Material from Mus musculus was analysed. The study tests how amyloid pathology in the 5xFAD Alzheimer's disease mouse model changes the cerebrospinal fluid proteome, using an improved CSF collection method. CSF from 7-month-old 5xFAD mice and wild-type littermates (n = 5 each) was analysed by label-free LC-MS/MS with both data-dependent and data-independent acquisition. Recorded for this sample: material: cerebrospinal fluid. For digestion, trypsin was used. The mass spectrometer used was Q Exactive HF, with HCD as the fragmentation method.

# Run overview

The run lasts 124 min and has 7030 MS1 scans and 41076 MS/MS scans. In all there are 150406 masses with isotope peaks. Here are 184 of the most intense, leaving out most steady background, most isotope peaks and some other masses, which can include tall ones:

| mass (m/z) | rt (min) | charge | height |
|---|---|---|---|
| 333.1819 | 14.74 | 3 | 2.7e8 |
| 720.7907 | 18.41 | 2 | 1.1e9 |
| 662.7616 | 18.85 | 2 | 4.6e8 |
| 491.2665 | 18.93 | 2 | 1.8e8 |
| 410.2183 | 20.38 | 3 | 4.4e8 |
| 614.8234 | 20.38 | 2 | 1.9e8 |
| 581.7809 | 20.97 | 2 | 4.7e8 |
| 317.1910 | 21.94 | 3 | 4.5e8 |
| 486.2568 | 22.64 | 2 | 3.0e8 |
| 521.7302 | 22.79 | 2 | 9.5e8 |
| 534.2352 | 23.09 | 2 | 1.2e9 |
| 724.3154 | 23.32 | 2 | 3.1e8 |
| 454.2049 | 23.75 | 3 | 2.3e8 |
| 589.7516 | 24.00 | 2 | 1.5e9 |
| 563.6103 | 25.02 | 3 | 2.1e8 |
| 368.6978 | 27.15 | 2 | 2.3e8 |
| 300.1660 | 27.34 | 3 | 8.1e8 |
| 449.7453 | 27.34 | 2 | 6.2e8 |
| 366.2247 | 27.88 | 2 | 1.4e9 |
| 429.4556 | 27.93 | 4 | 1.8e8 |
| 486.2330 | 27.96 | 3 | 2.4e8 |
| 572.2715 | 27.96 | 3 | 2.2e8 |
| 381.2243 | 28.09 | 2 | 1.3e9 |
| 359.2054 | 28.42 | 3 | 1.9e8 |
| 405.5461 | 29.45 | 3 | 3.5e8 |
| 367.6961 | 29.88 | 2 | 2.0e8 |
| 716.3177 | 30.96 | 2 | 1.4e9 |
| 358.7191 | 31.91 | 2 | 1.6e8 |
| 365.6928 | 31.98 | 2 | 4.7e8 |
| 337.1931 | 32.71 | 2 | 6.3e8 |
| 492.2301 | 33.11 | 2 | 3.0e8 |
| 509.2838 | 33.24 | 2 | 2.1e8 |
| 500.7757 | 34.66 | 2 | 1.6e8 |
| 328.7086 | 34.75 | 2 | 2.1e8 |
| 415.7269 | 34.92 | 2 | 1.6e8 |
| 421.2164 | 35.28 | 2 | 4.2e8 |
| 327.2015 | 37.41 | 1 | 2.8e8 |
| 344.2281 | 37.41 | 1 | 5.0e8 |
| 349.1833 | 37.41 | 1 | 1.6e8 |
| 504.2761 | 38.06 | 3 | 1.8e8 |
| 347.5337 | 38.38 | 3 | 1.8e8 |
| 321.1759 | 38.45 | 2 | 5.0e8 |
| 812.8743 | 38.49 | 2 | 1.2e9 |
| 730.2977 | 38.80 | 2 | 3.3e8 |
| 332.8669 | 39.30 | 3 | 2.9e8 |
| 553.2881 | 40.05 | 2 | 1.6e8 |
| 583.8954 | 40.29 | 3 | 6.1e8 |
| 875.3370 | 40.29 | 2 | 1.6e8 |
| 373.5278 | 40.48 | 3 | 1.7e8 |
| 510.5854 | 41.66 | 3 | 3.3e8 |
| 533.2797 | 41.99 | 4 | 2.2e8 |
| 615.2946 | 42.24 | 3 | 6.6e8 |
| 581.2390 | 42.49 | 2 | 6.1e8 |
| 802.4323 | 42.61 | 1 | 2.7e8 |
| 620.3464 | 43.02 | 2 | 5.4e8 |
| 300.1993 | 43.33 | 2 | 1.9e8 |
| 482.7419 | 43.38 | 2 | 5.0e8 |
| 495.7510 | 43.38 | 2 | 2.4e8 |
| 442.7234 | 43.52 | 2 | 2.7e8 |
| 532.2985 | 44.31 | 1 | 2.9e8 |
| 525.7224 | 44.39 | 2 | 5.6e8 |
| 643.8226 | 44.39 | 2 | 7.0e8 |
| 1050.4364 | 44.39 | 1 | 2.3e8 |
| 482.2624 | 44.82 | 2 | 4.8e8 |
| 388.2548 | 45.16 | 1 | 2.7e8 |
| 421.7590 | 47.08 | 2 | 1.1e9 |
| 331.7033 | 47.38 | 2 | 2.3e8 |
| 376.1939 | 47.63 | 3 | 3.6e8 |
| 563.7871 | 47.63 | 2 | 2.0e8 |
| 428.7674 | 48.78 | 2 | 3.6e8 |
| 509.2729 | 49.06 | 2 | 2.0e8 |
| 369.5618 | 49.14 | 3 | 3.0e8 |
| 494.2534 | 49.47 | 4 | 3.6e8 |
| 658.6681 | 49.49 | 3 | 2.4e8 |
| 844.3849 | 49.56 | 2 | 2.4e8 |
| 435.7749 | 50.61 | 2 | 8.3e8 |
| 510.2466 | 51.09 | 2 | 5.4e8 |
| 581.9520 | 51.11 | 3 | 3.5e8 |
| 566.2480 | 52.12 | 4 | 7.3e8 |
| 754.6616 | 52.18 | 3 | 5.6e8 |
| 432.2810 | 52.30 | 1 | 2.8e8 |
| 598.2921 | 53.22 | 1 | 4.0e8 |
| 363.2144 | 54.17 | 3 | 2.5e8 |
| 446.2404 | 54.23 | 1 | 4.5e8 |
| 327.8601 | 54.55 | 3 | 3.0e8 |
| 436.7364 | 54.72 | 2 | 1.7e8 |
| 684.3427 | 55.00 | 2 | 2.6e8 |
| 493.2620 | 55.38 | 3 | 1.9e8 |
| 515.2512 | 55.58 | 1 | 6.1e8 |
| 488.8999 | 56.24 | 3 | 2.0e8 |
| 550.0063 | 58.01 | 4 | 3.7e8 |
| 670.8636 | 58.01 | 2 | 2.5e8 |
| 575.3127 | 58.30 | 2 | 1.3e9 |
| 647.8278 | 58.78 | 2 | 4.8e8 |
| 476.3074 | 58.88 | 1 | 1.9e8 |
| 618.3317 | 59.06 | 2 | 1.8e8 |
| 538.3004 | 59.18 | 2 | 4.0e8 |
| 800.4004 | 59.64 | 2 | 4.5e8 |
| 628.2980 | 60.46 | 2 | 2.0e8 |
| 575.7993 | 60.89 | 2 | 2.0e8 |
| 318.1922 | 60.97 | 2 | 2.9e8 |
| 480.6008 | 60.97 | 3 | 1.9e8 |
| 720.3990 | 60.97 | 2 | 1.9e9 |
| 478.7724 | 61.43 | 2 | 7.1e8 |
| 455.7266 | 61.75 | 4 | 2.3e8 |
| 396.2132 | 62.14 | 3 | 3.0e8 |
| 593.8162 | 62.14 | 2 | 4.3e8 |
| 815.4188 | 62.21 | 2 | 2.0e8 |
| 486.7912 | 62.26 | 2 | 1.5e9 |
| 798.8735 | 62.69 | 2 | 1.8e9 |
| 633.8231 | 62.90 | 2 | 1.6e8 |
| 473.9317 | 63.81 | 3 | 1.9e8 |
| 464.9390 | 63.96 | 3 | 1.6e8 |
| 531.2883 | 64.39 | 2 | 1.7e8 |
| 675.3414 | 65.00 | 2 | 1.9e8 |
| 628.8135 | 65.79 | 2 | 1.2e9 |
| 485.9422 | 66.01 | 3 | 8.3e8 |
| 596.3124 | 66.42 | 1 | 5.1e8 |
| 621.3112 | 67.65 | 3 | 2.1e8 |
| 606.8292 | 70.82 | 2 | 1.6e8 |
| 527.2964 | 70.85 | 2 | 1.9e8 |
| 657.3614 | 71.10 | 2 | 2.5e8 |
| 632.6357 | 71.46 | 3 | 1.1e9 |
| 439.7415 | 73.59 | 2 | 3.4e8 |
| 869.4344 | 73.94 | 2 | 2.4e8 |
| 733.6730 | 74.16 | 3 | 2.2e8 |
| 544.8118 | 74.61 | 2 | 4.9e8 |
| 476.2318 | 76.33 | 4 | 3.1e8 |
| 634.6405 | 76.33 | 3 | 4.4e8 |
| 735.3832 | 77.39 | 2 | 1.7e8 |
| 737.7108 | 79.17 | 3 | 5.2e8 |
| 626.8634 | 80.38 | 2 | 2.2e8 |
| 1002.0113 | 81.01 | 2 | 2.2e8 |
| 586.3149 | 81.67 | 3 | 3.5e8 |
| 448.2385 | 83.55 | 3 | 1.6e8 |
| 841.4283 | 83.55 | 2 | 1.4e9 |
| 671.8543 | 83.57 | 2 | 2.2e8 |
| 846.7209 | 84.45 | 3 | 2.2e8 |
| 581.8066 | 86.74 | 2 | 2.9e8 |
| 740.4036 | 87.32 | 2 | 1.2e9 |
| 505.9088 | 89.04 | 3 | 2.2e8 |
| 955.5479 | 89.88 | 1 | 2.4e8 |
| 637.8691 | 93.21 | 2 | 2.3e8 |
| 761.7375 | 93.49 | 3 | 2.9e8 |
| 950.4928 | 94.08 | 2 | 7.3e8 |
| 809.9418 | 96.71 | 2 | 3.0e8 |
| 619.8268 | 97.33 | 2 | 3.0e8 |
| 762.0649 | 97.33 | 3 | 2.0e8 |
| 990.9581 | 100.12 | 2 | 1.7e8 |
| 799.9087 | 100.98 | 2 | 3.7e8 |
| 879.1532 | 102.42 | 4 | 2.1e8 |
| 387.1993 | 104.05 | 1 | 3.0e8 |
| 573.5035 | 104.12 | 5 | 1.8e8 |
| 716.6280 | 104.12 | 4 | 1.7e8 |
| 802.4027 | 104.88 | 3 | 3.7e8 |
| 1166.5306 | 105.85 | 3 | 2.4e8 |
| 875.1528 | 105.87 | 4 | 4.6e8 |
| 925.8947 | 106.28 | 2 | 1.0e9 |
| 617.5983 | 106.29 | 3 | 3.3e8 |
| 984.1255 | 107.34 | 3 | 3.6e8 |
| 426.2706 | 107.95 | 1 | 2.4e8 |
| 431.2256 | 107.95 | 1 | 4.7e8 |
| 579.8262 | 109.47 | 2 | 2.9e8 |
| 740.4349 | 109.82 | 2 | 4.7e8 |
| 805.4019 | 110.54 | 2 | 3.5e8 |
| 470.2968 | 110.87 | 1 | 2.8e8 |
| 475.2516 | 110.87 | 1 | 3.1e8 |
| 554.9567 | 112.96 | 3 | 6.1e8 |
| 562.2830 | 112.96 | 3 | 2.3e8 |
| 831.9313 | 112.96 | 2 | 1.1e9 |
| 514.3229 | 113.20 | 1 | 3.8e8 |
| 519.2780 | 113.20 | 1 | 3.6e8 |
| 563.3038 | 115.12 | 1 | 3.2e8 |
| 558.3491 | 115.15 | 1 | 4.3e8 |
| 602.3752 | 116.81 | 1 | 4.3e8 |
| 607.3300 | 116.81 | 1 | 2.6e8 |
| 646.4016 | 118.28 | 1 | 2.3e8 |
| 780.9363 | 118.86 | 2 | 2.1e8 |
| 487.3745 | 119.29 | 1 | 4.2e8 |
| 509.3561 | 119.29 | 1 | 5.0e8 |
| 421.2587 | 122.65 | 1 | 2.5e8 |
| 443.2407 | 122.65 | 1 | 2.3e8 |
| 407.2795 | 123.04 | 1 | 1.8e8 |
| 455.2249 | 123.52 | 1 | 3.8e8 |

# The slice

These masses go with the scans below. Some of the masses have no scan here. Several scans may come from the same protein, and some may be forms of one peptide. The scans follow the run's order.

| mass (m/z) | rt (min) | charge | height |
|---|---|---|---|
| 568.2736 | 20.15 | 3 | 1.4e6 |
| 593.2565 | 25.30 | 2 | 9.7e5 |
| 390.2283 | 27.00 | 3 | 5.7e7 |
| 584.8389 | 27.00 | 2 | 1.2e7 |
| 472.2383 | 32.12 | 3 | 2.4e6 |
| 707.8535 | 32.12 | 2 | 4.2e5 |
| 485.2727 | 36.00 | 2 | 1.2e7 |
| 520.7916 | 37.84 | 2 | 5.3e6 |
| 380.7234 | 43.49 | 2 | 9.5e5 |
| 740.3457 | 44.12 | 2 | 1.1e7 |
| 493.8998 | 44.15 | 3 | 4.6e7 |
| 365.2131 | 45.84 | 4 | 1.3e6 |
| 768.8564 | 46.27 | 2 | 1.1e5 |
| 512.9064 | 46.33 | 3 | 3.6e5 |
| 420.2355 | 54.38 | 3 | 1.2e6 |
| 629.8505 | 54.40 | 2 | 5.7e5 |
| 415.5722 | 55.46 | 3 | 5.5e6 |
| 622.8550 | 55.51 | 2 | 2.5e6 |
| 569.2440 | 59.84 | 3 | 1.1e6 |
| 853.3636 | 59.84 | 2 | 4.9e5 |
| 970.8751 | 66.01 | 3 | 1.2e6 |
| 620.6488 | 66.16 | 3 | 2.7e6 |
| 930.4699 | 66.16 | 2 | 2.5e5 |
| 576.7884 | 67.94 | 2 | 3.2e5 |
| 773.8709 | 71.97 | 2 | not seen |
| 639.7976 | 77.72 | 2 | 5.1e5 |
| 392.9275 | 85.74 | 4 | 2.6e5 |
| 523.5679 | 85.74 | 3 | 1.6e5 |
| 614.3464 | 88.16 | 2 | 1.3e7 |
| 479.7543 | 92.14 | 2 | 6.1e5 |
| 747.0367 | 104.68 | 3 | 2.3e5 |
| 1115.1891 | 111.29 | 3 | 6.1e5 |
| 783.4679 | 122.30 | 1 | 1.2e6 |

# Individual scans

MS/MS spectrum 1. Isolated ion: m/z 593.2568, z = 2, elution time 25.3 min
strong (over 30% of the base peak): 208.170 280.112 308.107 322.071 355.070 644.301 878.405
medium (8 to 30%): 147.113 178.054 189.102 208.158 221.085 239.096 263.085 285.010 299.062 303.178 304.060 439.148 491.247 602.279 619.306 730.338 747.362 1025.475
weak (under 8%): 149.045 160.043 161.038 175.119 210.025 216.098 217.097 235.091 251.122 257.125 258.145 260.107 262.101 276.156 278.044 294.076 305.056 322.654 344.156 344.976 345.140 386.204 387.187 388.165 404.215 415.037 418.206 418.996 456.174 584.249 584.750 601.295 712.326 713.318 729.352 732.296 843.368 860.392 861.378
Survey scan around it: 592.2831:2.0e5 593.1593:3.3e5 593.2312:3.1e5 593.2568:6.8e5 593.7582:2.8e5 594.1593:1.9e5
Fragment ions: 147.113 -> y1 | 276.156 -> y2 | 404.215 -> y3 | 491.247 -> y4 | 619.306 -> y5 | 747.362 -> y6 | 878.405 -> y7 | 1025.475 -> y8 | 308.107 -> b2 | 439.148 -> b3 | 258.145 -> y2-H2O | 386.204 -> y3-H2O | 387.187 -> y3-NH3 | 601.295 -> y5-H2O | 602.279 -> y5-NH3 | 729.352 -> y6-H2O | 730.338 -> y6-NH3 | 860.392 -> y7-H2O | 861.378 -> y7-NH3 | 280.112 -> a2 | 584.249 -> parent-H2O++ | 216.098 -> int(QS) | 257.125 -> int(QQ) | 260.107 -> int(MQ) | 344.156 -> int(QQS) | 345.140 -> int(SQE) | 388.165 -> int(MQQ) | 584.750 -> parent-H2O++ isotope
Suggested sequence: C[+57.0215]FMQQSQEK
Reliability: high
Could also be: nothing close

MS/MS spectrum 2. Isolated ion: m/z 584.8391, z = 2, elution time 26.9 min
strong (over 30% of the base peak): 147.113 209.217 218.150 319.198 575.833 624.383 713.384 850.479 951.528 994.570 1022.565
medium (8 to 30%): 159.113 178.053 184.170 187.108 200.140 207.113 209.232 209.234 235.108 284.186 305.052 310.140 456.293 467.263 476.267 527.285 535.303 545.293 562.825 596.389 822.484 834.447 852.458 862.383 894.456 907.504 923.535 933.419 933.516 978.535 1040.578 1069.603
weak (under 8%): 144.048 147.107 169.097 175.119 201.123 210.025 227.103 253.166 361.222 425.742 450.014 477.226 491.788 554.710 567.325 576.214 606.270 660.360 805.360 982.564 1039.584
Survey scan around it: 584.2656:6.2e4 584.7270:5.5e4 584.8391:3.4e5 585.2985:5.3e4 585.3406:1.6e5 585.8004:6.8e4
Fragment ions: 147.113 -> y1 | 218.150 -> y2 | 319.198 -> y3 | 545.293 -> y5 | 713.384 -> y7 | 982.564 -> y9 | 491.788 -> y9++ | 1069.603 -> y10 | 535.303 -> y10++ | 187.108 -> b2 | 456.293 -> b4 | 624.383 -> b6 | 361.222 -> b7++ | 850.479 -> b8 | 425.742 -> b8++ | 951.528 -> b9 | 476.267 -> b9++ | 1022.565 -> b10 | 200.140 -> y2-H2O | 201.123 -> y2-NH3 | 527.285 -> y5-H2O | 852.458 -> y8-NH3 | 169.097 -> b2-H2O | 933.516 -> b9-H2O | 467.263 -> b9-H2O++ | 159.113 -> a2 | 596.389 -> a6 | 822.484 -> a8 | 923.535 -> a9 | 994.570 -> a10 | 575.833 -> parent-H2O++ | 227.103 -> int(PE)
Suggested sequence: VSIRPAPETAK
Reliability: high
Could also be: nothing close

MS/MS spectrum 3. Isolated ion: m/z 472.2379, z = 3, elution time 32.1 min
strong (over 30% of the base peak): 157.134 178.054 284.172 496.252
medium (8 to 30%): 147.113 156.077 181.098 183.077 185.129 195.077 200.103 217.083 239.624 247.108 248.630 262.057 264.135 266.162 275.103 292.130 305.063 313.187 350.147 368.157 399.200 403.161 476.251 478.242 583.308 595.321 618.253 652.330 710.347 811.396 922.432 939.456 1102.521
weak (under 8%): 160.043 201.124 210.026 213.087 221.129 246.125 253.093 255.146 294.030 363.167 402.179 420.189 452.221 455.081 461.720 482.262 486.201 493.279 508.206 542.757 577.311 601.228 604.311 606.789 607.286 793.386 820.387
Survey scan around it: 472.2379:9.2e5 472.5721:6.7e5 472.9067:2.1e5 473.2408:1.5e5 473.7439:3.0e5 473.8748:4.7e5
Fragment ions: 147.113 -> y1 | 284.172 -> y2 | 399.200 -> y3 | 200.103 -> y3++ | 496.252 -> y4 | 248.630 -> y4++ | 595.321 -> y5 | 710.347 -> y6 | 811.396 -> y7 | 939.456 -> y8 | 1102.521 -> y9 | 185.129 -> b2 | 313.187 -> b3 | 476.251 -> b4 | 604.311 -> b5 | 820.387 -> b7 | 266.162 -> y2-H2O | 478.242 -> y4-H2O | 239.624 -> y4-H2O++ | 577.311 -> y5-H2O | 793.386 -> y7-H2O | 922.432 -> y8-NH3 | 461.720 -> y8-NH3++ | 542.757 -> y9-H2O++ | 606.789 -> y10-H2O++ | 157.134 -> a2 | 213.087 -> int(PD) | 217.083 -> int(TD) | 253.093 -> int(DH) | 264.135 -> int(QY-CO) | 292.130 -> int(QY) | 350.147 -> int(PDH) | 363.167 -> int(AQY) | 420.189 -> int(QYQ) | 508.206 -> int(YQTD) | 607.286 -> y10-H2O++ isotope
Suggested sequence: LAQYQTDVPDHK
Reliability: high
Could also be: nothing close

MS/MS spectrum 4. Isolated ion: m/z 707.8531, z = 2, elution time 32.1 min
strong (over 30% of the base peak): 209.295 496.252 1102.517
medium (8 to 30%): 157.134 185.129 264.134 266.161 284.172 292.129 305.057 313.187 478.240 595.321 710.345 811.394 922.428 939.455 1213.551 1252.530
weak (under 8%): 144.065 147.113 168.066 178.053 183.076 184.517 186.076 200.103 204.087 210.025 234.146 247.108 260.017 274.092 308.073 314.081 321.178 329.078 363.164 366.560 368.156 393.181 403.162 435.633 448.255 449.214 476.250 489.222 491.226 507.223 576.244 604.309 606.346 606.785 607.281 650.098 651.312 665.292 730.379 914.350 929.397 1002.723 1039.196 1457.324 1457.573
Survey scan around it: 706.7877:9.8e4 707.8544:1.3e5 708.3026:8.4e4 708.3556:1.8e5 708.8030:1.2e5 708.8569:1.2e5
Same neutral mass as scan 3, at another charge and at about the same time. The peaks in common include that scan's y1, y2, y4, y5, y6, y7, y8 and y9.
Fragment ions: 147.113 -> y1 | 284.172 -> y2 | 496.252 -> y4 | 595.321 -> y5 | 710.345 -> y6 | 811.394 -> y7 | 939.455 -> y8 | 1102.517 -> y9 | 651.312 -> y11++ | 185.129 -> b2 | 313.187 -> b3 | 476.250 -> b4 | 604.309 -> b5 | 266.161 -> y2-H2O | 478.240 -> y4-H2O | 922.428 -> y8-NH3 | 1213.551 -> y10-NH3 | 606.785 -> y10-H2O++ | 607.281 -> y10-NH3++ | 157.134 -> a2 | 448.255 -> a4 | 200.103 -> int(AQ) | 264.134 -> int(QY-CO) | 292.129 -> int(QY) | 363.164 -> int(AQY) | 449.214 -> int(VPDH) | 491.226 -> int(AQYQ)
Suggested sequence: LAQYQTDVPDHK
Reliability: high
Could also be: nothing close

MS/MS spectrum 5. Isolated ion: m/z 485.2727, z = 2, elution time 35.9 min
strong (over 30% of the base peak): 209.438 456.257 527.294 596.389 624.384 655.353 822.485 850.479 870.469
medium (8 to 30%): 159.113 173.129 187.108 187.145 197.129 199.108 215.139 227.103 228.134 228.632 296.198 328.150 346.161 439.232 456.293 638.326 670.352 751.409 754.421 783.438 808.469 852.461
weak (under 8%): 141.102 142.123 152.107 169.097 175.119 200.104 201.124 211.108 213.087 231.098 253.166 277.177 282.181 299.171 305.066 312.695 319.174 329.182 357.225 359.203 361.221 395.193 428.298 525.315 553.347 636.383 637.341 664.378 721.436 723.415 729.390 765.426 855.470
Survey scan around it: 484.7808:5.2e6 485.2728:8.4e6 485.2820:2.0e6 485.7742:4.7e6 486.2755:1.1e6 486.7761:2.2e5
Against scan 2, this peptide measures about 199.13 Da lighter. The peaks in common include that scan's b2, b4, b6, b7++ and b8. Shifted by that mass: scan 2's y5 to 346.161 (y3 here), y9 to 783.438 (y7 here), y10 to 870.469 (y8 here).
Fragment ions: 346.161 -> y3 | 670.352 -> y6 | 783.438 -> y7 | 870.469 -> y8 | 187.108 -> b2 | 456.293 -> b4 | 553.347 -> b5 | 277.177 -> b5++ | 624.384 -> b6 | 312.695 -> b6++ | 721.436 -> b7 | 361.221 -> b7++ | 850.479 -> b8 | 231.098 -> y2-H2O | 328.150 -> y3-H2O | 765.426 -> y7-H2O | 852.461 -> y8-H2O | 169.097 -> b2-H2O | 282.181 -> b3-H2O | 159.113 -> a2 | 428.298 -> a4 | 596.389 -> a6 | 822.485 -> a8 | 357.225 -> int(SIR) | 395.193 -> int(PAPE)
Suggested sequence: VSIRPAPET
Reliability: high
Could also be: nothing close

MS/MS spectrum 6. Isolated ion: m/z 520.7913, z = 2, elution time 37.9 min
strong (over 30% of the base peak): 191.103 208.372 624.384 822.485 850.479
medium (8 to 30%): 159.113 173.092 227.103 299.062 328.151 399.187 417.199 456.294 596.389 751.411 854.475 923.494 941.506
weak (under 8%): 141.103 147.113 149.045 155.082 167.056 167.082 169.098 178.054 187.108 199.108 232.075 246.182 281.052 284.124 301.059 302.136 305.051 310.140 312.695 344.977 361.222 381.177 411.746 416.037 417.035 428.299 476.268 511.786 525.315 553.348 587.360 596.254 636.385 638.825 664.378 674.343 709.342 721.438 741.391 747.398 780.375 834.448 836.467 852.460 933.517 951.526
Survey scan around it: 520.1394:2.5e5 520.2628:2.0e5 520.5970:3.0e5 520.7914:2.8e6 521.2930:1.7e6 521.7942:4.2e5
Relative to scan 5, this peptide measures about 71.04 Da heavier. Shared peaks include scan 5's b2, b4, b5, b6, b6++, b7, b7++ and b8. Moved by the same mass: scan 5's y3 to 417.199 (y4 here), y6 to 741.391 (y7 here), y7 to 854.475 (y8 here), y8 to 941.506 (y9 here).
Fragment ions: 191.103 -> y2 | 417.199 -> y4 | 741.391 -> y7 | 854.475 -> y8 | 941.506 -> y9 | 187.108 -> b2 | 456.294 -> b4 | 553.348 -> b5 | 624.384 -> b6 | 312.695 -> b6++ | 721.438 -> b7 | 361.222 -> b7++ | 850.479 -> b8 | 951.526 -> b9 | 476.268 -> b9++ | 173.092 -> y2-H2O | 302.136 -> y3-H2O | 399.187 -> y4-H2O | 836.467 -> y8-H2O | 923.494 -> y9-H2O | 169.098 -> b2-H2O | 933.517 -> b9-H2O | 159.113 -> a2 | 428.299 -> a4 | 596.389 -> a6 | 822.485 -> a8 | 511.786 -> parent-H2O++ | 199.108 -> int(PE-CO) | 227.103 -> int(PE) | 310.140 -> int(PET-H2O) | 328.151 -> int(PET)
Suggested sequence: VSIRPAPETA
Reliability: high
Could also be: nothing close

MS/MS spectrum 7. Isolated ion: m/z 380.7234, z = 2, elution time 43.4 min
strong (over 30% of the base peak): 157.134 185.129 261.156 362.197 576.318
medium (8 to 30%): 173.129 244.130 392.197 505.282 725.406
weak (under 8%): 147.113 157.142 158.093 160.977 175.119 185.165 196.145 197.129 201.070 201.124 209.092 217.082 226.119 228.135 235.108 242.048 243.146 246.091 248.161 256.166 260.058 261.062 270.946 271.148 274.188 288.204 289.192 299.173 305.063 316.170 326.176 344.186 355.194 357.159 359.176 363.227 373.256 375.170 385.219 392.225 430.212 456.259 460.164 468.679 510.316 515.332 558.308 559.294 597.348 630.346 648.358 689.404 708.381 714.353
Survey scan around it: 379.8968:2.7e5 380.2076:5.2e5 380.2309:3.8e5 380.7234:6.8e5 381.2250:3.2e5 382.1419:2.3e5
Fragment ions: 147.113 -> y1 | 261.156 -> y2 | 392.197 -> y3 | 505.282 -> y4 | 576.318 -> y5 | 689.404 -> y6 | 185.129 -> b2 | 256.166 -> b3 | 243.146 -> y2-H2O | 244.130 -> y2-NH3 | 375.170 -> y3-NH3 | 559.294 -> y5-NH3 | 157.134 -> a2 | 246.091 -> int(MN) | 316.170 -> int(ALM) | 359.176 -> int(LMN) | 430.212 -> int(ALMN)
Suggested sequence: ALALMNK
Reliability: high
Could also be: nothing close

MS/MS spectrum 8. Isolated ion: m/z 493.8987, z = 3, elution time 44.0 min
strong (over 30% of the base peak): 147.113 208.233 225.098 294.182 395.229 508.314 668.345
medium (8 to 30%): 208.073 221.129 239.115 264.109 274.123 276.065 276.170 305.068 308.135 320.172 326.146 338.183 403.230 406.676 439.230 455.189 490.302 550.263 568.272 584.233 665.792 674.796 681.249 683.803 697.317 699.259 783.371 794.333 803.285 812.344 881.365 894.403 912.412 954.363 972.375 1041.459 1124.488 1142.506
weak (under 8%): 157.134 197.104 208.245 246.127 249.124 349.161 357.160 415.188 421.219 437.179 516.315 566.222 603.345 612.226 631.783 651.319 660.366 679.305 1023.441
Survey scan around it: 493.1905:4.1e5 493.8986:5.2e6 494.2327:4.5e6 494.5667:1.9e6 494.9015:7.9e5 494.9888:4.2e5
Fragment ions: 147.113 -> y1 | 294.182 -> y2 | 395.229 -> y3 | 508.314 -> y4 | 668.345 -> y5 | 783.371 -> y6 | 912.412 -> y7 | 1041.459 -> y8 | 1142.506 -> y9 | 683.803 -> y11++ | 338.183 -> b3 | 439.230 -> b4 | 568.272 -> b5 | 697.317 -> b6 | 349.161 -> b6++ | 812.344 -> b7 | 406.676 -> b7++ | 972.375 -> b8 | 276.170 -> y2-H2O | 490.302 -> y4-H2O | 651.319 -> y5-NH3 | 894.403 -> y7-H2O | 1023.441 -> y8-H2O | 1124.488 -> y9-H2O | 674.796 -> y11-H2O++ | 320.172 -> b3-H2O | 421.219 -> b4-H2O | 550.263 -> b5-H2O | 679.305 -> b6-H2O | 794.333 -> b7-H2O | 954.363 -> b8-H2O | 197.104 -> int(SH-CO) | 221.129 -> int(TF-CO) | 225.098 -> int(SH) | 239.115 -> int(HT) | 246.127 -> int(C[+57.0215]L-CO) | 249.124 -> int(TF) | 274.123 -> int(C[+57.0215]L) | 276.065 -> int(DC[+57.0215]) | 308.135 -> int(SHT-H2O) | 326.146 -> int(SHT) | 455.189 -> int(SHTE)
Suggested sequence: ISHTEEDC[+57.0215]LTFK
Reliability: high
Could also be: nothing close

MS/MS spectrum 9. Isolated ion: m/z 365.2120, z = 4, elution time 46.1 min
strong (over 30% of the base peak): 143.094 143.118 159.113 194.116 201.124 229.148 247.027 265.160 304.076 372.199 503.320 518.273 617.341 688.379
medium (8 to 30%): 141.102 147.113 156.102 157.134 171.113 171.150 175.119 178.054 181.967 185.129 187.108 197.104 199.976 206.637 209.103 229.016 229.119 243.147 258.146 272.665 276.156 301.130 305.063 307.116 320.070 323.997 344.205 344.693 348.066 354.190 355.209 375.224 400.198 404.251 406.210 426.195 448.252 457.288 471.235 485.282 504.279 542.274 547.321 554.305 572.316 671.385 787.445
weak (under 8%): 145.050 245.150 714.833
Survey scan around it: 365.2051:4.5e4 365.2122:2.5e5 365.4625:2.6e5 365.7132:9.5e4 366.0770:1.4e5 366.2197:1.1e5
Fragment ions: 147.113 -> y1 | 355.209 -> y3 | 518.273 -> y4 | 617.341 -> y5 | 688.379 -> y6 | 344.693 -> y6++ | 787.445 -> y7 | 372.199 -> b4 | 485.282 -> b5 | 243.147 -> b5++ | 572.316 -> b6 | 671.385 -> b7 | 201.124 -> y2-NH3 | 197.104 -> b2-NH3 | 354.190 -> b4-H2O | 554.305 -> b6-H2O | 344.205 -> a4 | 457.288 -> a5 | 400.198 -> int(VYH) | 471.235 -> int(AVYH)
Suggested sequence: GRGTLSVVAVYHAK
Reliability: high
Could also be: nothing close

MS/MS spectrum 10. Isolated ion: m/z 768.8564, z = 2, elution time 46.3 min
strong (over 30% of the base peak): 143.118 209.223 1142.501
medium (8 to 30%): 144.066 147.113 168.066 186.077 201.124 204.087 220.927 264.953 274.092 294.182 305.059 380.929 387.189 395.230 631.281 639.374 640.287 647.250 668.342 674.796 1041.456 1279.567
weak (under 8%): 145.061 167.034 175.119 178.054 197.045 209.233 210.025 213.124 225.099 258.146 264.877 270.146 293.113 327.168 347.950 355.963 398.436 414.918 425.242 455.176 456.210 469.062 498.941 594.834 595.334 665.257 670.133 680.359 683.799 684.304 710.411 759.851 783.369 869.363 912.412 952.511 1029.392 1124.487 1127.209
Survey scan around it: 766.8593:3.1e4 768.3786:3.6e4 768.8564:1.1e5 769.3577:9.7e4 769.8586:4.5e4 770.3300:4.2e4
Compared with scan 8, the neutral mass is about 57.02 Da heavier. The peaks in common include that scan's y2, y3, y5, y6, y7, y8, y9 and y11++. Shifted by that mass: that scan's b7 to 869.363, b8 to 1029.392.
Fragment ions: 147.113 -> y1 | 294.182 -> y2 | 395.230 -> y3 | 668.342 -> y5 | 783.369 -> y6 | 912.412 -> y7 | 1041.456 -> y8 | 1142.501 -> y9 | 1279.567 -> y10 | 640.287 -> y10++ | 683.799 -> y11++ | 258.146 -> b2 | 869.363 -> b7 | 1029.392 -> b8 | 631.281 -> y10-H2O++ | 674.796 -> y11-H2O++ | 143.118 -> a1 | 759.851 -> parent-H2O++ | 684.304 -> y11++ isotope
Suggested sequence: [+57.0215]-ISHTEEDC[+57.0215]LTFK
Reliability: fairly high
Could also be: nothing close

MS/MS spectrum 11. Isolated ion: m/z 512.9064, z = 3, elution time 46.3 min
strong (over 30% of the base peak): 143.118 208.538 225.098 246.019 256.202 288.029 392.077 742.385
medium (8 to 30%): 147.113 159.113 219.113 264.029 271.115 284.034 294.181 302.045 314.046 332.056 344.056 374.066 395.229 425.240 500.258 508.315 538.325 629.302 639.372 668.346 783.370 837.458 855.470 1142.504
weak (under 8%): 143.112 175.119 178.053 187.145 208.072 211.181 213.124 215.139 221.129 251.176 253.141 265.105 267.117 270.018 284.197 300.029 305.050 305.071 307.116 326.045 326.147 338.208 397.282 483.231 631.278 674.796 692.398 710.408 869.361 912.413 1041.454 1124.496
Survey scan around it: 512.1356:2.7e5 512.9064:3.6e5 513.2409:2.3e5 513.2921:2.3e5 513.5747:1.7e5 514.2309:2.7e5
Fragment ions: 147.113 -> y1 | 294.181 -> y2 | 395.229 -> y3 | 508.315 -> y4 | 668.346 -> y5 | 783.370 -> y6 | 912.413 -> y7 | 1041.454 -> y8 | 1142.504 -> y9 | 869.361 -> b7 | 1124.496 -> y9-H2O | 631.278 -> y10-H2O++ | 674.796 -> y11-H2O++ | 143.118 -> a1 | 326.147 -> int(SHT)
Suggested sequence: [+57.0215]-ISHTEEDC[+57.0215]LTFK
Reliability: low
Could also be: ISH[+57.0215]TEEDC[+57.0215]LTFK, very low

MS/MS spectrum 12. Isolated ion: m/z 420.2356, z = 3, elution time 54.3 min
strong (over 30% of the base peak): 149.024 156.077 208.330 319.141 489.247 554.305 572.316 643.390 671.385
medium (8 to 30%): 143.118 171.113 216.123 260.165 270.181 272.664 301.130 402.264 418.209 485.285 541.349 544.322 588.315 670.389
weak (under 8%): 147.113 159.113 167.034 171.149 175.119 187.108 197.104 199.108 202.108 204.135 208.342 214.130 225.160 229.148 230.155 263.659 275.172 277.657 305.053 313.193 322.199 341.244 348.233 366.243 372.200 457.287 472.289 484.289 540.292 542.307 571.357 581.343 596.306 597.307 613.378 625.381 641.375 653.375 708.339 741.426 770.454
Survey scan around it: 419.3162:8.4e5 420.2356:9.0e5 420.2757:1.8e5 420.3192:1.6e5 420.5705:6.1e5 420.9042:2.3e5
Against scan 9, the neutral mass is about 199.13 Da lighter. The peaks in common include that scan's b4, b5, b6 and b7. Shifted by that mass: scan 9's y3 to 156.077 (y1 here), y4 to 319.141 (y2 here), y5 to 418.209 (y3 here), y6 to 489.247 (y4 here), y7 to 588.315 (y5 here).
Fragment ions: 156.077 -> y1 | 319.141 -> y2 | 418.209 -> y3 | 489.247 -> y4 | 588.315 -> y5 | 214.130 -> b2 | 372.200 -> b4 | 485.285 -> b5 | 572.316 -> b6 | 671.385 -> b7 | 770.454 -> b8 | 301.130 -> y2-H2O | 197.104 -> b2-NH3 | 554.305 -> b6-H2O | 277.657 -> b6-H2O++ | 653.375 -> b7-H2O | 457.287 -> a5 | 544.322 -> a6 | 643.390 -> a7 | 143.118 -> int(VA-CO) | 159.113 -> int(SV-CO) | 171.113 -> int(VA) | 187.108 -> int(SV) | 270.181 -> int(VVA)
Suggested sequence: GRGTLSVVAVYH
Reliability: high
Could also be: nothing close

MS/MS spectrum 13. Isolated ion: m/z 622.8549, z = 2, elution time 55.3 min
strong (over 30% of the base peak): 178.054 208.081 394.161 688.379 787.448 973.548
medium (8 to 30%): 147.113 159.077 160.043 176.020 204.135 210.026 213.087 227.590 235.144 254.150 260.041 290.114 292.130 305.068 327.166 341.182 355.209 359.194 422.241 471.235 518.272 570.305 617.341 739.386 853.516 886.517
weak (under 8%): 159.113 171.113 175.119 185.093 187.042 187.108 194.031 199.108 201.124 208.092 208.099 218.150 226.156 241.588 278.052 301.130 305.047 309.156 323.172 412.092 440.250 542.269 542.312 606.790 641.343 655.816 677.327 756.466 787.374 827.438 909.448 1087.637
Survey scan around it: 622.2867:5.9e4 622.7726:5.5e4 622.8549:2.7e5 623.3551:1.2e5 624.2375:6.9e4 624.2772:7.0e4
Against scan 9, this peptide measures about 213.12 Da lighter. The peaks in common include that scan's y1, y3, y4, y5, y6 and y7. Moved by the same mass: that scan's b4 to 159.077 (b2 here), b6 to 359.194 (b4 here).
Fragment ions: 147.113 -> y1 | 218.150 -> y2 | 355.209 -> y3 | 518.272 -> y4 | 617.341 -> y5 | 688.379 -> y6 | 787.448 -> y7 | 886.517 -> y8 | 973.548 -> y9 | 159.077 -> b2 | 359.194 -> b4 | 201.124 -> y2-NH3 | 254.150 -> b3-H2O | 341.182 -> b4-H2O | 440.250 -> b5-H2O | 471.235 -> int(AVYH)
Suggested sequence: GTLSVVAVYHAK
Reliability: high
Could also be: nothing close

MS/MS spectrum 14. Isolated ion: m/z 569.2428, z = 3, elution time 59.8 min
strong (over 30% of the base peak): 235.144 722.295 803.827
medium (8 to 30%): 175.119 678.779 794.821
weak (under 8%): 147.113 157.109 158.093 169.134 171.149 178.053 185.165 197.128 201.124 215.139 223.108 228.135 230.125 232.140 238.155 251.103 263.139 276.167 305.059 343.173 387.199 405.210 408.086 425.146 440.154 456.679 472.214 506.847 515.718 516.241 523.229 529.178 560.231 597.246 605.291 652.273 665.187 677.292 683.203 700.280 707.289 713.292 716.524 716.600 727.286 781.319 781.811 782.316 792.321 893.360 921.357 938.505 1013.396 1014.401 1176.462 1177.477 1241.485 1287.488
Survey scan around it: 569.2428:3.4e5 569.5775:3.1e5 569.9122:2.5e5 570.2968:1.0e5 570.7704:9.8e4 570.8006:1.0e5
Fragment ions: 175.119 -> y1 | 276.167 -> y2 | 523.229 -> y4 | 652.273 -> y5 | 515.718 -> y8++ | 597.246 -> y9++ | 678.779 -> y10++ | 722.295 -> y11++ | 803.827 -> y12++ | 263.139 -> b2 | 157.109 -> y1-H2O | 158.093 -> y1-NH3 | 1013.396 -> y8-NH3 | 1176.462 -> y9-NH3 | 713.292 -> y11-H2O++ | 794.821 -> y12-H2O++ | 235.144 -> a2 | 223.108 -> int(YS-CO) | 228.135 -> int(NL) | 251.103 -> int(YS)
Suggested sequence: VYSYYNLEESC[+57.0215]TR, carrying a sodium ion in place of a proton (+21.982 Da) at an undetermined site
Reliability: fairly high
Could also be: nothing close

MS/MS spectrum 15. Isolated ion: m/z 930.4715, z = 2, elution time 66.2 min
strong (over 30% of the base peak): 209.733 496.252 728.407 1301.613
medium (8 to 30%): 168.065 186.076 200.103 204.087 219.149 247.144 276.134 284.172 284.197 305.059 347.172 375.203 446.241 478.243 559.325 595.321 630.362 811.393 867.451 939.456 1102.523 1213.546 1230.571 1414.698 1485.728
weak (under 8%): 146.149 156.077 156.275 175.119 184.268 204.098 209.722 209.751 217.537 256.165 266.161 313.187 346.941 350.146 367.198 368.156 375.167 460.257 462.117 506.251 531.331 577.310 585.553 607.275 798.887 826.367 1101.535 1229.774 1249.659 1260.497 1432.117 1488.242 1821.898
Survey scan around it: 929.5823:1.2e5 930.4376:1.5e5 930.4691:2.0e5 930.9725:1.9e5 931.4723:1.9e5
Compared with scan 3, the neutral mass is about 445.24 Da heavier. Shared peaks include that scan's y2, y4, y5, y7, y8 and y9. Moved by the same mass: that scan's b2 to 630.362 (b6 here).
Fragment ions: 284.172 -> y2 | 496.252 -> y4 | 595.321 -> y5 | 811.393 -> y7 | 939.456 -> y8 | 1102.523 -> y9 | 1230.571 -> y10 | 1301.613 -> y11 | 1414.698 -> y12 | 1485.728 -> y13 | 247.144 -> b2 | 375.203 -> b3 | 446.241 -> b4 | 559.325 -> b5 | 630.362 -> b6 | 266.161 -> y2-H2O | 478.243 -> y4-H2O | 577.310 -> y5-H2O | 1213.546 -> y10-NH3 | 607.275 -> y10-NH3++ | 798.887 -> y14-NH3++ | 219.149 -> a2 | 531.331 -> a5 | 200.103 -> int(QA) | 256.165 -> int(ALA) | 276.134 -> int(FQ) | 313.187 -> int(QAL) | 347.172 -> int(FQA) | 350.146 -> int(PDH) | 460.257 -> int(FQAL)
Suggested sequence: VFQALAQYQTDVPDHK
Reliability: high
Could also be: nothing close

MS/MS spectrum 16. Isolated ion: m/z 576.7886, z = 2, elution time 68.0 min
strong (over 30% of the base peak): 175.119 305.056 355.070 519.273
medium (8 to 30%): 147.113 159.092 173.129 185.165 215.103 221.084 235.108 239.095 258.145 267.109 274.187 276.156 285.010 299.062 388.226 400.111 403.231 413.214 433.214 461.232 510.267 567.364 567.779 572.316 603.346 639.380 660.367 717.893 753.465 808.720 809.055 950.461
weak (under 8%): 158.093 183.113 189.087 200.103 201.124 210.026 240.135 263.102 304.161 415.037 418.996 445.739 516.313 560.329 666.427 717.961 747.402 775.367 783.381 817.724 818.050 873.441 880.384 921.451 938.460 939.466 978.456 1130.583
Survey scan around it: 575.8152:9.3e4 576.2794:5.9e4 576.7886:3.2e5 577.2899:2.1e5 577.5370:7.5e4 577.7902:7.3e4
Fragment ions: 175.119 -> y1 | 274.187 -> y2 | 567.364 -> y5 | 666.427 -> y6 | 753.465 -> y7 | 445.739 -> y8++ | 519.273 -> y9++ | 263.102 -> b2 | 400.111 -> b3 | 978.456 -> b9 | 158.093 -> y1-NH3 | 873.441 -> y8-NH3 | 510.267 -> y9-H2O++ | 235.108 -> a2 | 950.461 -> a9 | 567.779 -> parent-H2O++
Suggested sequence: DFDSVPPVVR plus a sodium ion in place of a proton (+21.982 Da), site not determined
Reliability: fairly high
Could also be: nothing close

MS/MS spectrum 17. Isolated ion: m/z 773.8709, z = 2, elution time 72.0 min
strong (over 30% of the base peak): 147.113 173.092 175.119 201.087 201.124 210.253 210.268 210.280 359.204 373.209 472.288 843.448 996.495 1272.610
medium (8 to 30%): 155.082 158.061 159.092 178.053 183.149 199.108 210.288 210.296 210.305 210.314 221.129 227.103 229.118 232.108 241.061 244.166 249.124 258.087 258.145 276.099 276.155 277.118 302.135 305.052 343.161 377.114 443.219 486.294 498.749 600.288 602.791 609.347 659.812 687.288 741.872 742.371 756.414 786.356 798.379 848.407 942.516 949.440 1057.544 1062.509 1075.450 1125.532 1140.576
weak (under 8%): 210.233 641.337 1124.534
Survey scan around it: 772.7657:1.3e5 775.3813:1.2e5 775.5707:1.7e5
Fragment ions: 175.119 -> y1 | 359.204 -> y3 | 472.288 -> y4 | 609.347 -> y5 | 756.414 -> y6 | 843.448 -> y7 | 942.516 -> y8 | 1057.544 -> y9 | 602.791 -> y10++ | 659.812 -> y11++ | 229.118 -> b2 | 343.161 -> b3 | 1075.450 -> b9 | 1140.576 -> y10-CH4SO | 1124.534 -> b10-CH4SO | 201.124 -> a2 | 741.872 -> parent-CH4SO++ | 302.135 -> int(DVS) | 377.114 -> int(NM[+15.9949]D) | 742.371 -> parent-CH4SO++ isotope
Suggested sequence: DLNM[+15.9949]DVSFHLPSR
Reliability: high
Could also be: nothing close

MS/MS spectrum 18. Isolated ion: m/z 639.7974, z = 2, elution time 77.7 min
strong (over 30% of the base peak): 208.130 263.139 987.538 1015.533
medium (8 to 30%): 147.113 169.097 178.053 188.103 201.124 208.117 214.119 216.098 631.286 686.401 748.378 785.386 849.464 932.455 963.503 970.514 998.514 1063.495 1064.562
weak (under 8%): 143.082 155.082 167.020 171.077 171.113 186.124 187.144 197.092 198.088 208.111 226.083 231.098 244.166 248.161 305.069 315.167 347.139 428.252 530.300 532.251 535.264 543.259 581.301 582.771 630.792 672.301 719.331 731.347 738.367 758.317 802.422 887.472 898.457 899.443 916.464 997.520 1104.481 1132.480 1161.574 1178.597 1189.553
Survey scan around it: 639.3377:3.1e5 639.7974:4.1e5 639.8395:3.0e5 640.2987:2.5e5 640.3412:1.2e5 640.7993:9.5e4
Fragment ions: 147.113 -> y1 | 248.161 -> y2 | 672.301 -> y5 | 785.386 -> y6 | 932.455 -> y7 | 1063.495 -> y8 | 532.251 -> y8++ | 582.771 -> y9++ | 216.098 -> b2 | 347.139 -> b3 | 758.317 -> b6 | 1132.480 -> b9 | 198.088 -> b2-H2O | 188.103 -> a2 | 1104.481 -> a9 | 630.792 -> parent-H2O++ | 631.286 -> parent-NH3++
Suggested sequence: NTMFLEIC[+57.0215]TK plus a sodium ion in place of a proton (+21.982 Da), site not determined
Reliability: fairly high
Could also be: nothing close

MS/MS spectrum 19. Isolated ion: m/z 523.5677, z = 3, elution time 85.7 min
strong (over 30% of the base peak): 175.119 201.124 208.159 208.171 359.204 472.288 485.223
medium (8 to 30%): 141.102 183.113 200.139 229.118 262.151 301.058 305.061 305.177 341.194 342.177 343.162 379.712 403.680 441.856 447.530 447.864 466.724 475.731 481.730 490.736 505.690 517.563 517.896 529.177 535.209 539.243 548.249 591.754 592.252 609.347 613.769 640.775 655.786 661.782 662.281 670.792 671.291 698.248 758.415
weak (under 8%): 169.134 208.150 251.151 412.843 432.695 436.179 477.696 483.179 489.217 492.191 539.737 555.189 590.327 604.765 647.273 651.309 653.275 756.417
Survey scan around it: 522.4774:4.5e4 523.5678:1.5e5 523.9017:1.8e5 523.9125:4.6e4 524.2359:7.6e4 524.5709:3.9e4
Relative to scan 17, the neutral mass is about 21.95 Da heavier. Recurring here: that scan's b2, b3, y1, y3, y4, y5 and y6. Moved by the same mass, divided by the ion's charge: scan 17's y10++ to 613.769, y11++ to 670.792.
Fragment ions: 175.119 -> y1 | 262.151 -> y2 | 359.204 -> y3 | 472.288 -> y4 | 609.347 -> y5 | 305.177 -> y5++ | 756.417 -> y6 | 548.249 -> y9++ | 613.769 -> y10++ | 670.792 -> y11++ | 447.530 -> y11+++ | 485.223 -> y12+++ | 229.118 -> b2 | 343.162 -> b3 | 341.194 -> y3-H2O | 342.177 -> y3-NH3 | 539.243 -> y9-H2O++ | 539.737 -> y9-NH3++ | 604.765 -> y10-H2O++ | 661.782 -> y11-H2O++ | 662.281 -> y11-NH3++ | 201.124 -> a2 | 517.563 -> parent-H2O+++ | 517.896 -> parent-NH3+++ | 251.151 -> int(HL) | 447.864 -> y11+++ isotope | 671.291 -> y11++ isotope
Suggested sequence: DLNMDVSFHLPSR with a calcium ion in place of two protons (+37.947 Da) (unlocalised)
Reliability: fairly high
Could also be: nothing close

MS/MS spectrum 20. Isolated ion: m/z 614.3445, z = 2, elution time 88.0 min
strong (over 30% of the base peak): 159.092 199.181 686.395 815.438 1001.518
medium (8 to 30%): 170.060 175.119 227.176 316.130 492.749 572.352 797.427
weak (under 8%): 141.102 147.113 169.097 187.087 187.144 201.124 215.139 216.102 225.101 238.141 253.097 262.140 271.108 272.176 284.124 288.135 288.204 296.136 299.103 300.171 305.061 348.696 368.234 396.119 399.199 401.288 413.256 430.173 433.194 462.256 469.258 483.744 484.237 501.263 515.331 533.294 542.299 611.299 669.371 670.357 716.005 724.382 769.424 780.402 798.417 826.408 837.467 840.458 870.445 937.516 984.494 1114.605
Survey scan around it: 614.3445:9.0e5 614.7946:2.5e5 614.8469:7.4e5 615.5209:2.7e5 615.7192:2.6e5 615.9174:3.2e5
Fragment ions: 175.119 -> y1 | 288.204 -> y2 | 401.288 -> y3 | 515.331 -> y4 | 572.352 -> y5 | 686.395 -> y6 | 815.438 -> y7 | 1001.518 -> y8 | 501.263 -> y8++ | 1114.605 -> y9 | 227.176 -> b2 | 413.256 -> b3 | 542.299 -> b4 | 669.371 -> y6-NH3 | 797.427 -> y7-H2O | 798.417 -> y7-NH3 | 984.494 -> y8-NH3 | 492.749 -> y8-NH3++ | 199.181 -> a2 | 272.176 -> int(LW-CO) | 288.135 -> int(WE-CO) | 300.171 -> int(LW) | 316.130 -> int(WE) | 399.199 -> int(NGNL) | 430.173 -> int(WEN) | 159.092 -> W immonium
Suggested sequence: LLWENGNLLR
Reliability: high
Could also be: nothing close

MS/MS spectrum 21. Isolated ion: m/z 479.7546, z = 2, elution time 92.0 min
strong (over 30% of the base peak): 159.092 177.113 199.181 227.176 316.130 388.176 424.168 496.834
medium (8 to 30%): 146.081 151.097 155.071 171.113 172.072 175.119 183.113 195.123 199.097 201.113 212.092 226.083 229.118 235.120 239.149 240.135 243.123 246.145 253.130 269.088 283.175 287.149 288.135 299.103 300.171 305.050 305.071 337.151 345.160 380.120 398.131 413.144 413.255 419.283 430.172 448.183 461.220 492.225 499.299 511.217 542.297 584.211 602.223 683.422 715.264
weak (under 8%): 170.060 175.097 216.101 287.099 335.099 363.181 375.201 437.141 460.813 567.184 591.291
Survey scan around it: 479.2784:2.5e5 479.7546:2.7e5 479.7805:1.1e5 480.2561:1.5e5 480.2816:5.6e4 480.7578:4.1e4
Fragment ions: 246.145 -> y2 | 227.176 -> b2 | 413.255 -> b3 | 542.297 -> b4 | 229.118 -> y2-NH3 | 199.181 -> a2 | 430.172 -> int(WEN) | 159.092 -> W immonium
Suggested sequence: LLWENGNL
Reliability: very low
Could also be: nothing close

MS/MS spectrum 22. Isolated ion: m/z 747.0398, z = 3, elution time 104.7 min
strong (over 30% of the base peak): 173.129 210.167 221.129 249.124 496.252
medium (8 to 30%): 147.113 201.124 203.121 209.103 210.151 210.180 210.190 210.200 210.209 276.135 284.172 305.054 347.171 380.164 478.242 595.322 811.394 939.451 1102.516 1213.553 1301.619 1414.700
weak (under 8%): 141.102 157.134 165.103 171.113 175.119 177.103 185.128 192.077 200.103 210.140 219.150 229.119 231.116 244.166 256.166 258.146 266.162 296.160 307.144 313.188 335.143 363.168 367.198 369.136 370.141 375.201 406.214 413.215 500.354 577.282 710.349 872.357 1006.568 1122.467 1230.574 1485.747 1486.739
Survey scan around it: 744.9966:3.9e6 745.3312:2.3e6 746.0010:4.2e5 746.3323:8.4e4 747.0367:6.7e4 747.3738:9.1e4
Compared with scan 15, this peptide measures about 379.17 Da heavier. The peaks in common include that scan's y5, y7, y8, y9, y10, y11, y12 and y13.
Fragment ions: 147.113 -> y1 | 284.172 -> y2 | 200.103 -> y3++ | 496.252 -> y4 | 595.322 -> y5 | 710.349 -> y6 | 811.394 -> y7 | 939.451 -> y8 | 1102.516 -> y9 | 1230.574 -> y10 | 1301.619 -> y11 | 1414.700 -> y12 | 1485.747 -> y13 | 249.124 -> b2 | 380.164 -> b3 | 266.162 -> y2-H2O | 478.242 -> y4-H2O | 1213.553 -> y10-NH3 | 231.116 -> b2-H2O | 221.129 -> a2 | 157.134 -> int(AL-CO) | 185.128 -> int(AL) | 256.166 -> int(ALA) | 276.135 -> int(FQ) | 313.188 -> int(QAL) | 347.171 -> int(FQA) | 363.168 -> int(AQY) | 375.201 -> int(VFQ) | 1486.739 -> y13 isotope
Suggested sequence: TFMVFQALAQYQTDVPDHK
Reliability: fairly high
Could also be: nothing close

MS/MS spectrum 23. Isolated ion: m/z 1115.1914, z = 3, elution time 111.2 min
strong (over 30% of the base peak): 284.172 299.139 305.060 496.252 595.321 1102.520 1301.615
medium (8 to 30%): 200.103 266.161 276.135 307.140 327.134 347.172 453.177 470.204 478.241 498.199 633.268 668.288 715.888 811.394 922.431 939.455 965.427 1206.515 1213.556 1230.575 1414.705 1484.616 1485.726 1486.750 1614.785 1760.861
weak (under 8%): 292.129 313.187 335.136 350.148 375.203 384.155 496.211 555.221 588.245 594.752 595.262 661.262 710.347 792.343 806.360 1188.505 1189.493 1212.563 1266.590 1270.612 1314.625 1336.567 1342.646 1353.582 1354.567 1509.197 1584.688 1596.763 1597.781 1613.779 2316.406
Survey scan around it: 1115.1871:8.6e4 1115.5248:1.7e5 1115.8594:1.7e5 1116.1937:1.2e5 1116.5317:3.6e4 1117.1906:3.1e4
Compared with scan 22, the neutral mass is about 1104.45 Da heavier. Shared peaks include that scan's y6, y7, y8, y9, y10, y11, y12 and y13. Moved by the same mass: scan 22's b2 to 1353.582 (b13 here), b3 to 1484.616 (b14 here).
Fragment ions: 284.172 -> y2 | 200.103 -> y3++ | 496.252 -> y4 | 595.321 -> y5 | 710.347 -> y6 | 811.394 -> y7 | 939.455 -> y8 | 1102.520 -> y9 | 1230.575 -> y10 | 1301.615 -> y11 | 1414.705 -> y12 | 1485.726 -> y13 | 1613.779 -> y14 | 1760.861 -> y15 | 1509.197 -> y28++ | 327.134 -> b2 | 384.155 -> b3 | 498.199 -> b5 | 661.262 -> b6 | 1206.515 -> b12 | 1353.582 -> b13 | 1484.616 -> b14 | 266.161 -> y2-H2O | 478.241 -> y4-H2O | 922.431 -> y8-NH3 | 1212.563 -> y10-H2O | 1213.556 -> y10-NH3 | 1596.763 -> y14-NH3 | 1188.505 -> b12-H2O | 299.139 -> a2 | 470.204 -> a5 | 633.268 -> a6 | 276.135 -> int(FQ) | 292.129 -> int(QY) | 313.187 -> int(QAL) | 335.136 -> int(YGGG) | 347.172 -> int(FQA) | 350.148 -> int(PDH) | 375.203 -> int(VFQ) | 1614.785 -> y14 isotope
Suggested sequence: YYGGGYGSTQATFMVFQALAQYQTDVPDHK
Reliability: high
Could also be: nothing close

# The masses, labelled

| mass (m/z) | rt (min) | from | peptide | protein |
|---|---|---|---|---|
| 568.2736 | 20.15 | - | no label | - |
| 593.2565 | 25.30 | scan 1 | C[+57.0215]FMQQSQEK | C3 |
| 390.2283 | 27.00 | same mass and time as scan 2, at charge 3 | VSIRPAPETAK | C3 |
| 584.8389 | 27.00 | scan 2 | VSIRPAPETAK | C3 |
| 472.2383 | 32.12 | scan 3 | LAQYQTDVPDHK | C3 |
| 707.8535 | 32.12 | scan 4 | LAQYQTDVPDHK | C3 |
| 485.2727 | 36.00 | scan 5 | VSIRPAPET | C3 |
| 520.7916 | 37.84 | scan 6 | VSIRPAPETA | C3 |
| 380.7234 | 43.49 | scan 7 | ALALMNK | C3 |
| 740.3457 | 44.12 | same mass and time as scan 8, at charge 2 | ISHTEEDC[+57.0215]LTFK | C3 |
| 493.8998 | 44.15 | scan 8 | ISHTEEDC[+57.0215]LTFK | C3 |
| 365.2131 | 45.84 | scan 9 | GRGTLSVVAVYHAK | C3 |
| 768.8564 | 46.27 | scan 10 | [+57.0215]-ISHTEEDC[+57.0215]LTFK | C3 |
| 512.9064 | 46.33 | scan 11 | [+57.0215]-ISHTEEDC[+57.0215]LTFK (only a guess) | C3, if the peptide is right |
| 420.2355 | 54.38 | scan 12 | GRGTLSVVAVYH | C3 |
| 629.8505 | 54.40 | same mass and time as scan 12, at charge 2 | GRGTLSVVAVYH | C3 |
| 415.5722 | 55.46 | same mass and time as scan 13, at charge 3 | GTLSVVAVYHAK | C3 |
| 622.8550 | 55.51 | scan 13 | GTLSVVAVYHAK | C3 |
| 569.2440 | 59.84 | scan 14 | VYSYYNLEESC[+57.0215]TR and a sodium ion in place of a proton (+21.982 Da), position not fixed by the fragments | C3 |
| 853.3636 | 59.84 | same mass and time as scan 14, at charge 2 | VYSYYNLEESC[+57.0215]TR plus a sodium ion in place of a proton (+21.982 Da), site not determined | C3 |
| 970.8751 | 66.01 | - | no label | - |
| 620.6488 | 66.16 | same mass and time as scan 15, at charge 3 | VFQALAQYQTDVPDHK | C3 |
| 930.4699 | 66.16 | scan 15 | VFQALAQYQTDVPDHK | C3 |
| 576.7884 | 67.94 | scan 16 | DFDSVPPVVR with a sodium ion in place of a proton (+21.982 Da); the site is not settled | C3 |
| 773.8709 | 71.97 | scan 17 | DLNM[+15.9949]DVSFHLPSR | C3 |
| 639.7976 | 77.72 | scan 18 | NTMFLEIC[+57.0215]TK with a sodium ion in place of a proton (+21.982 Da) (unlocalised) | C3 |
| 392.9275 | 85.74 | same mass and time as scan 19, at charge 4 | DLNMDVSFHLPSR + a calcium ion in place of two protons (+37.947 Da) (site open) | C3 |
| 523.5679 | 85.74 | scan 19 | DLNMDVSFHLPSR with a calcium ion in place of two protons (+37.947 Da) (unlocalised) | C3 |
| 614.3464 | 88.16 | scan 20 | LLWENGNLLR | C3 |
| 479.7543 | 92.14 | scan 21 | LLWENGNL (only a guess) | C3, if the peptide is right |
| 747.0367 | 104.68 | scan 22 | TFMVFQALAQYQTDVPDHK | C3 |
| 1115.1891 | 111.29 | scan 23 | YYGGGYGSTQATFMVFQALAQYQTDVPDHK | C3 |
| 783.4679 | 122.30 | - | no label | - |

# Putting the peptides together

- Scans 1, 2, 3, 4, 5, 6, 7, 8, 9, 10, 12, 13, 14, 15, 16, 17, 18, 19, 20, 22 and 23: 18 peptides of Complement C3 (C3, P01027). These scans cover residues 1195-1201, 1245-1254, 1261-1303, 1311-1320, 1338-1351, 1365-1375, 1382-1391, 1451-1462, 1479-1491 and 1518-1526 of its 1663 residues. Scans 11 and 21 may belong here too.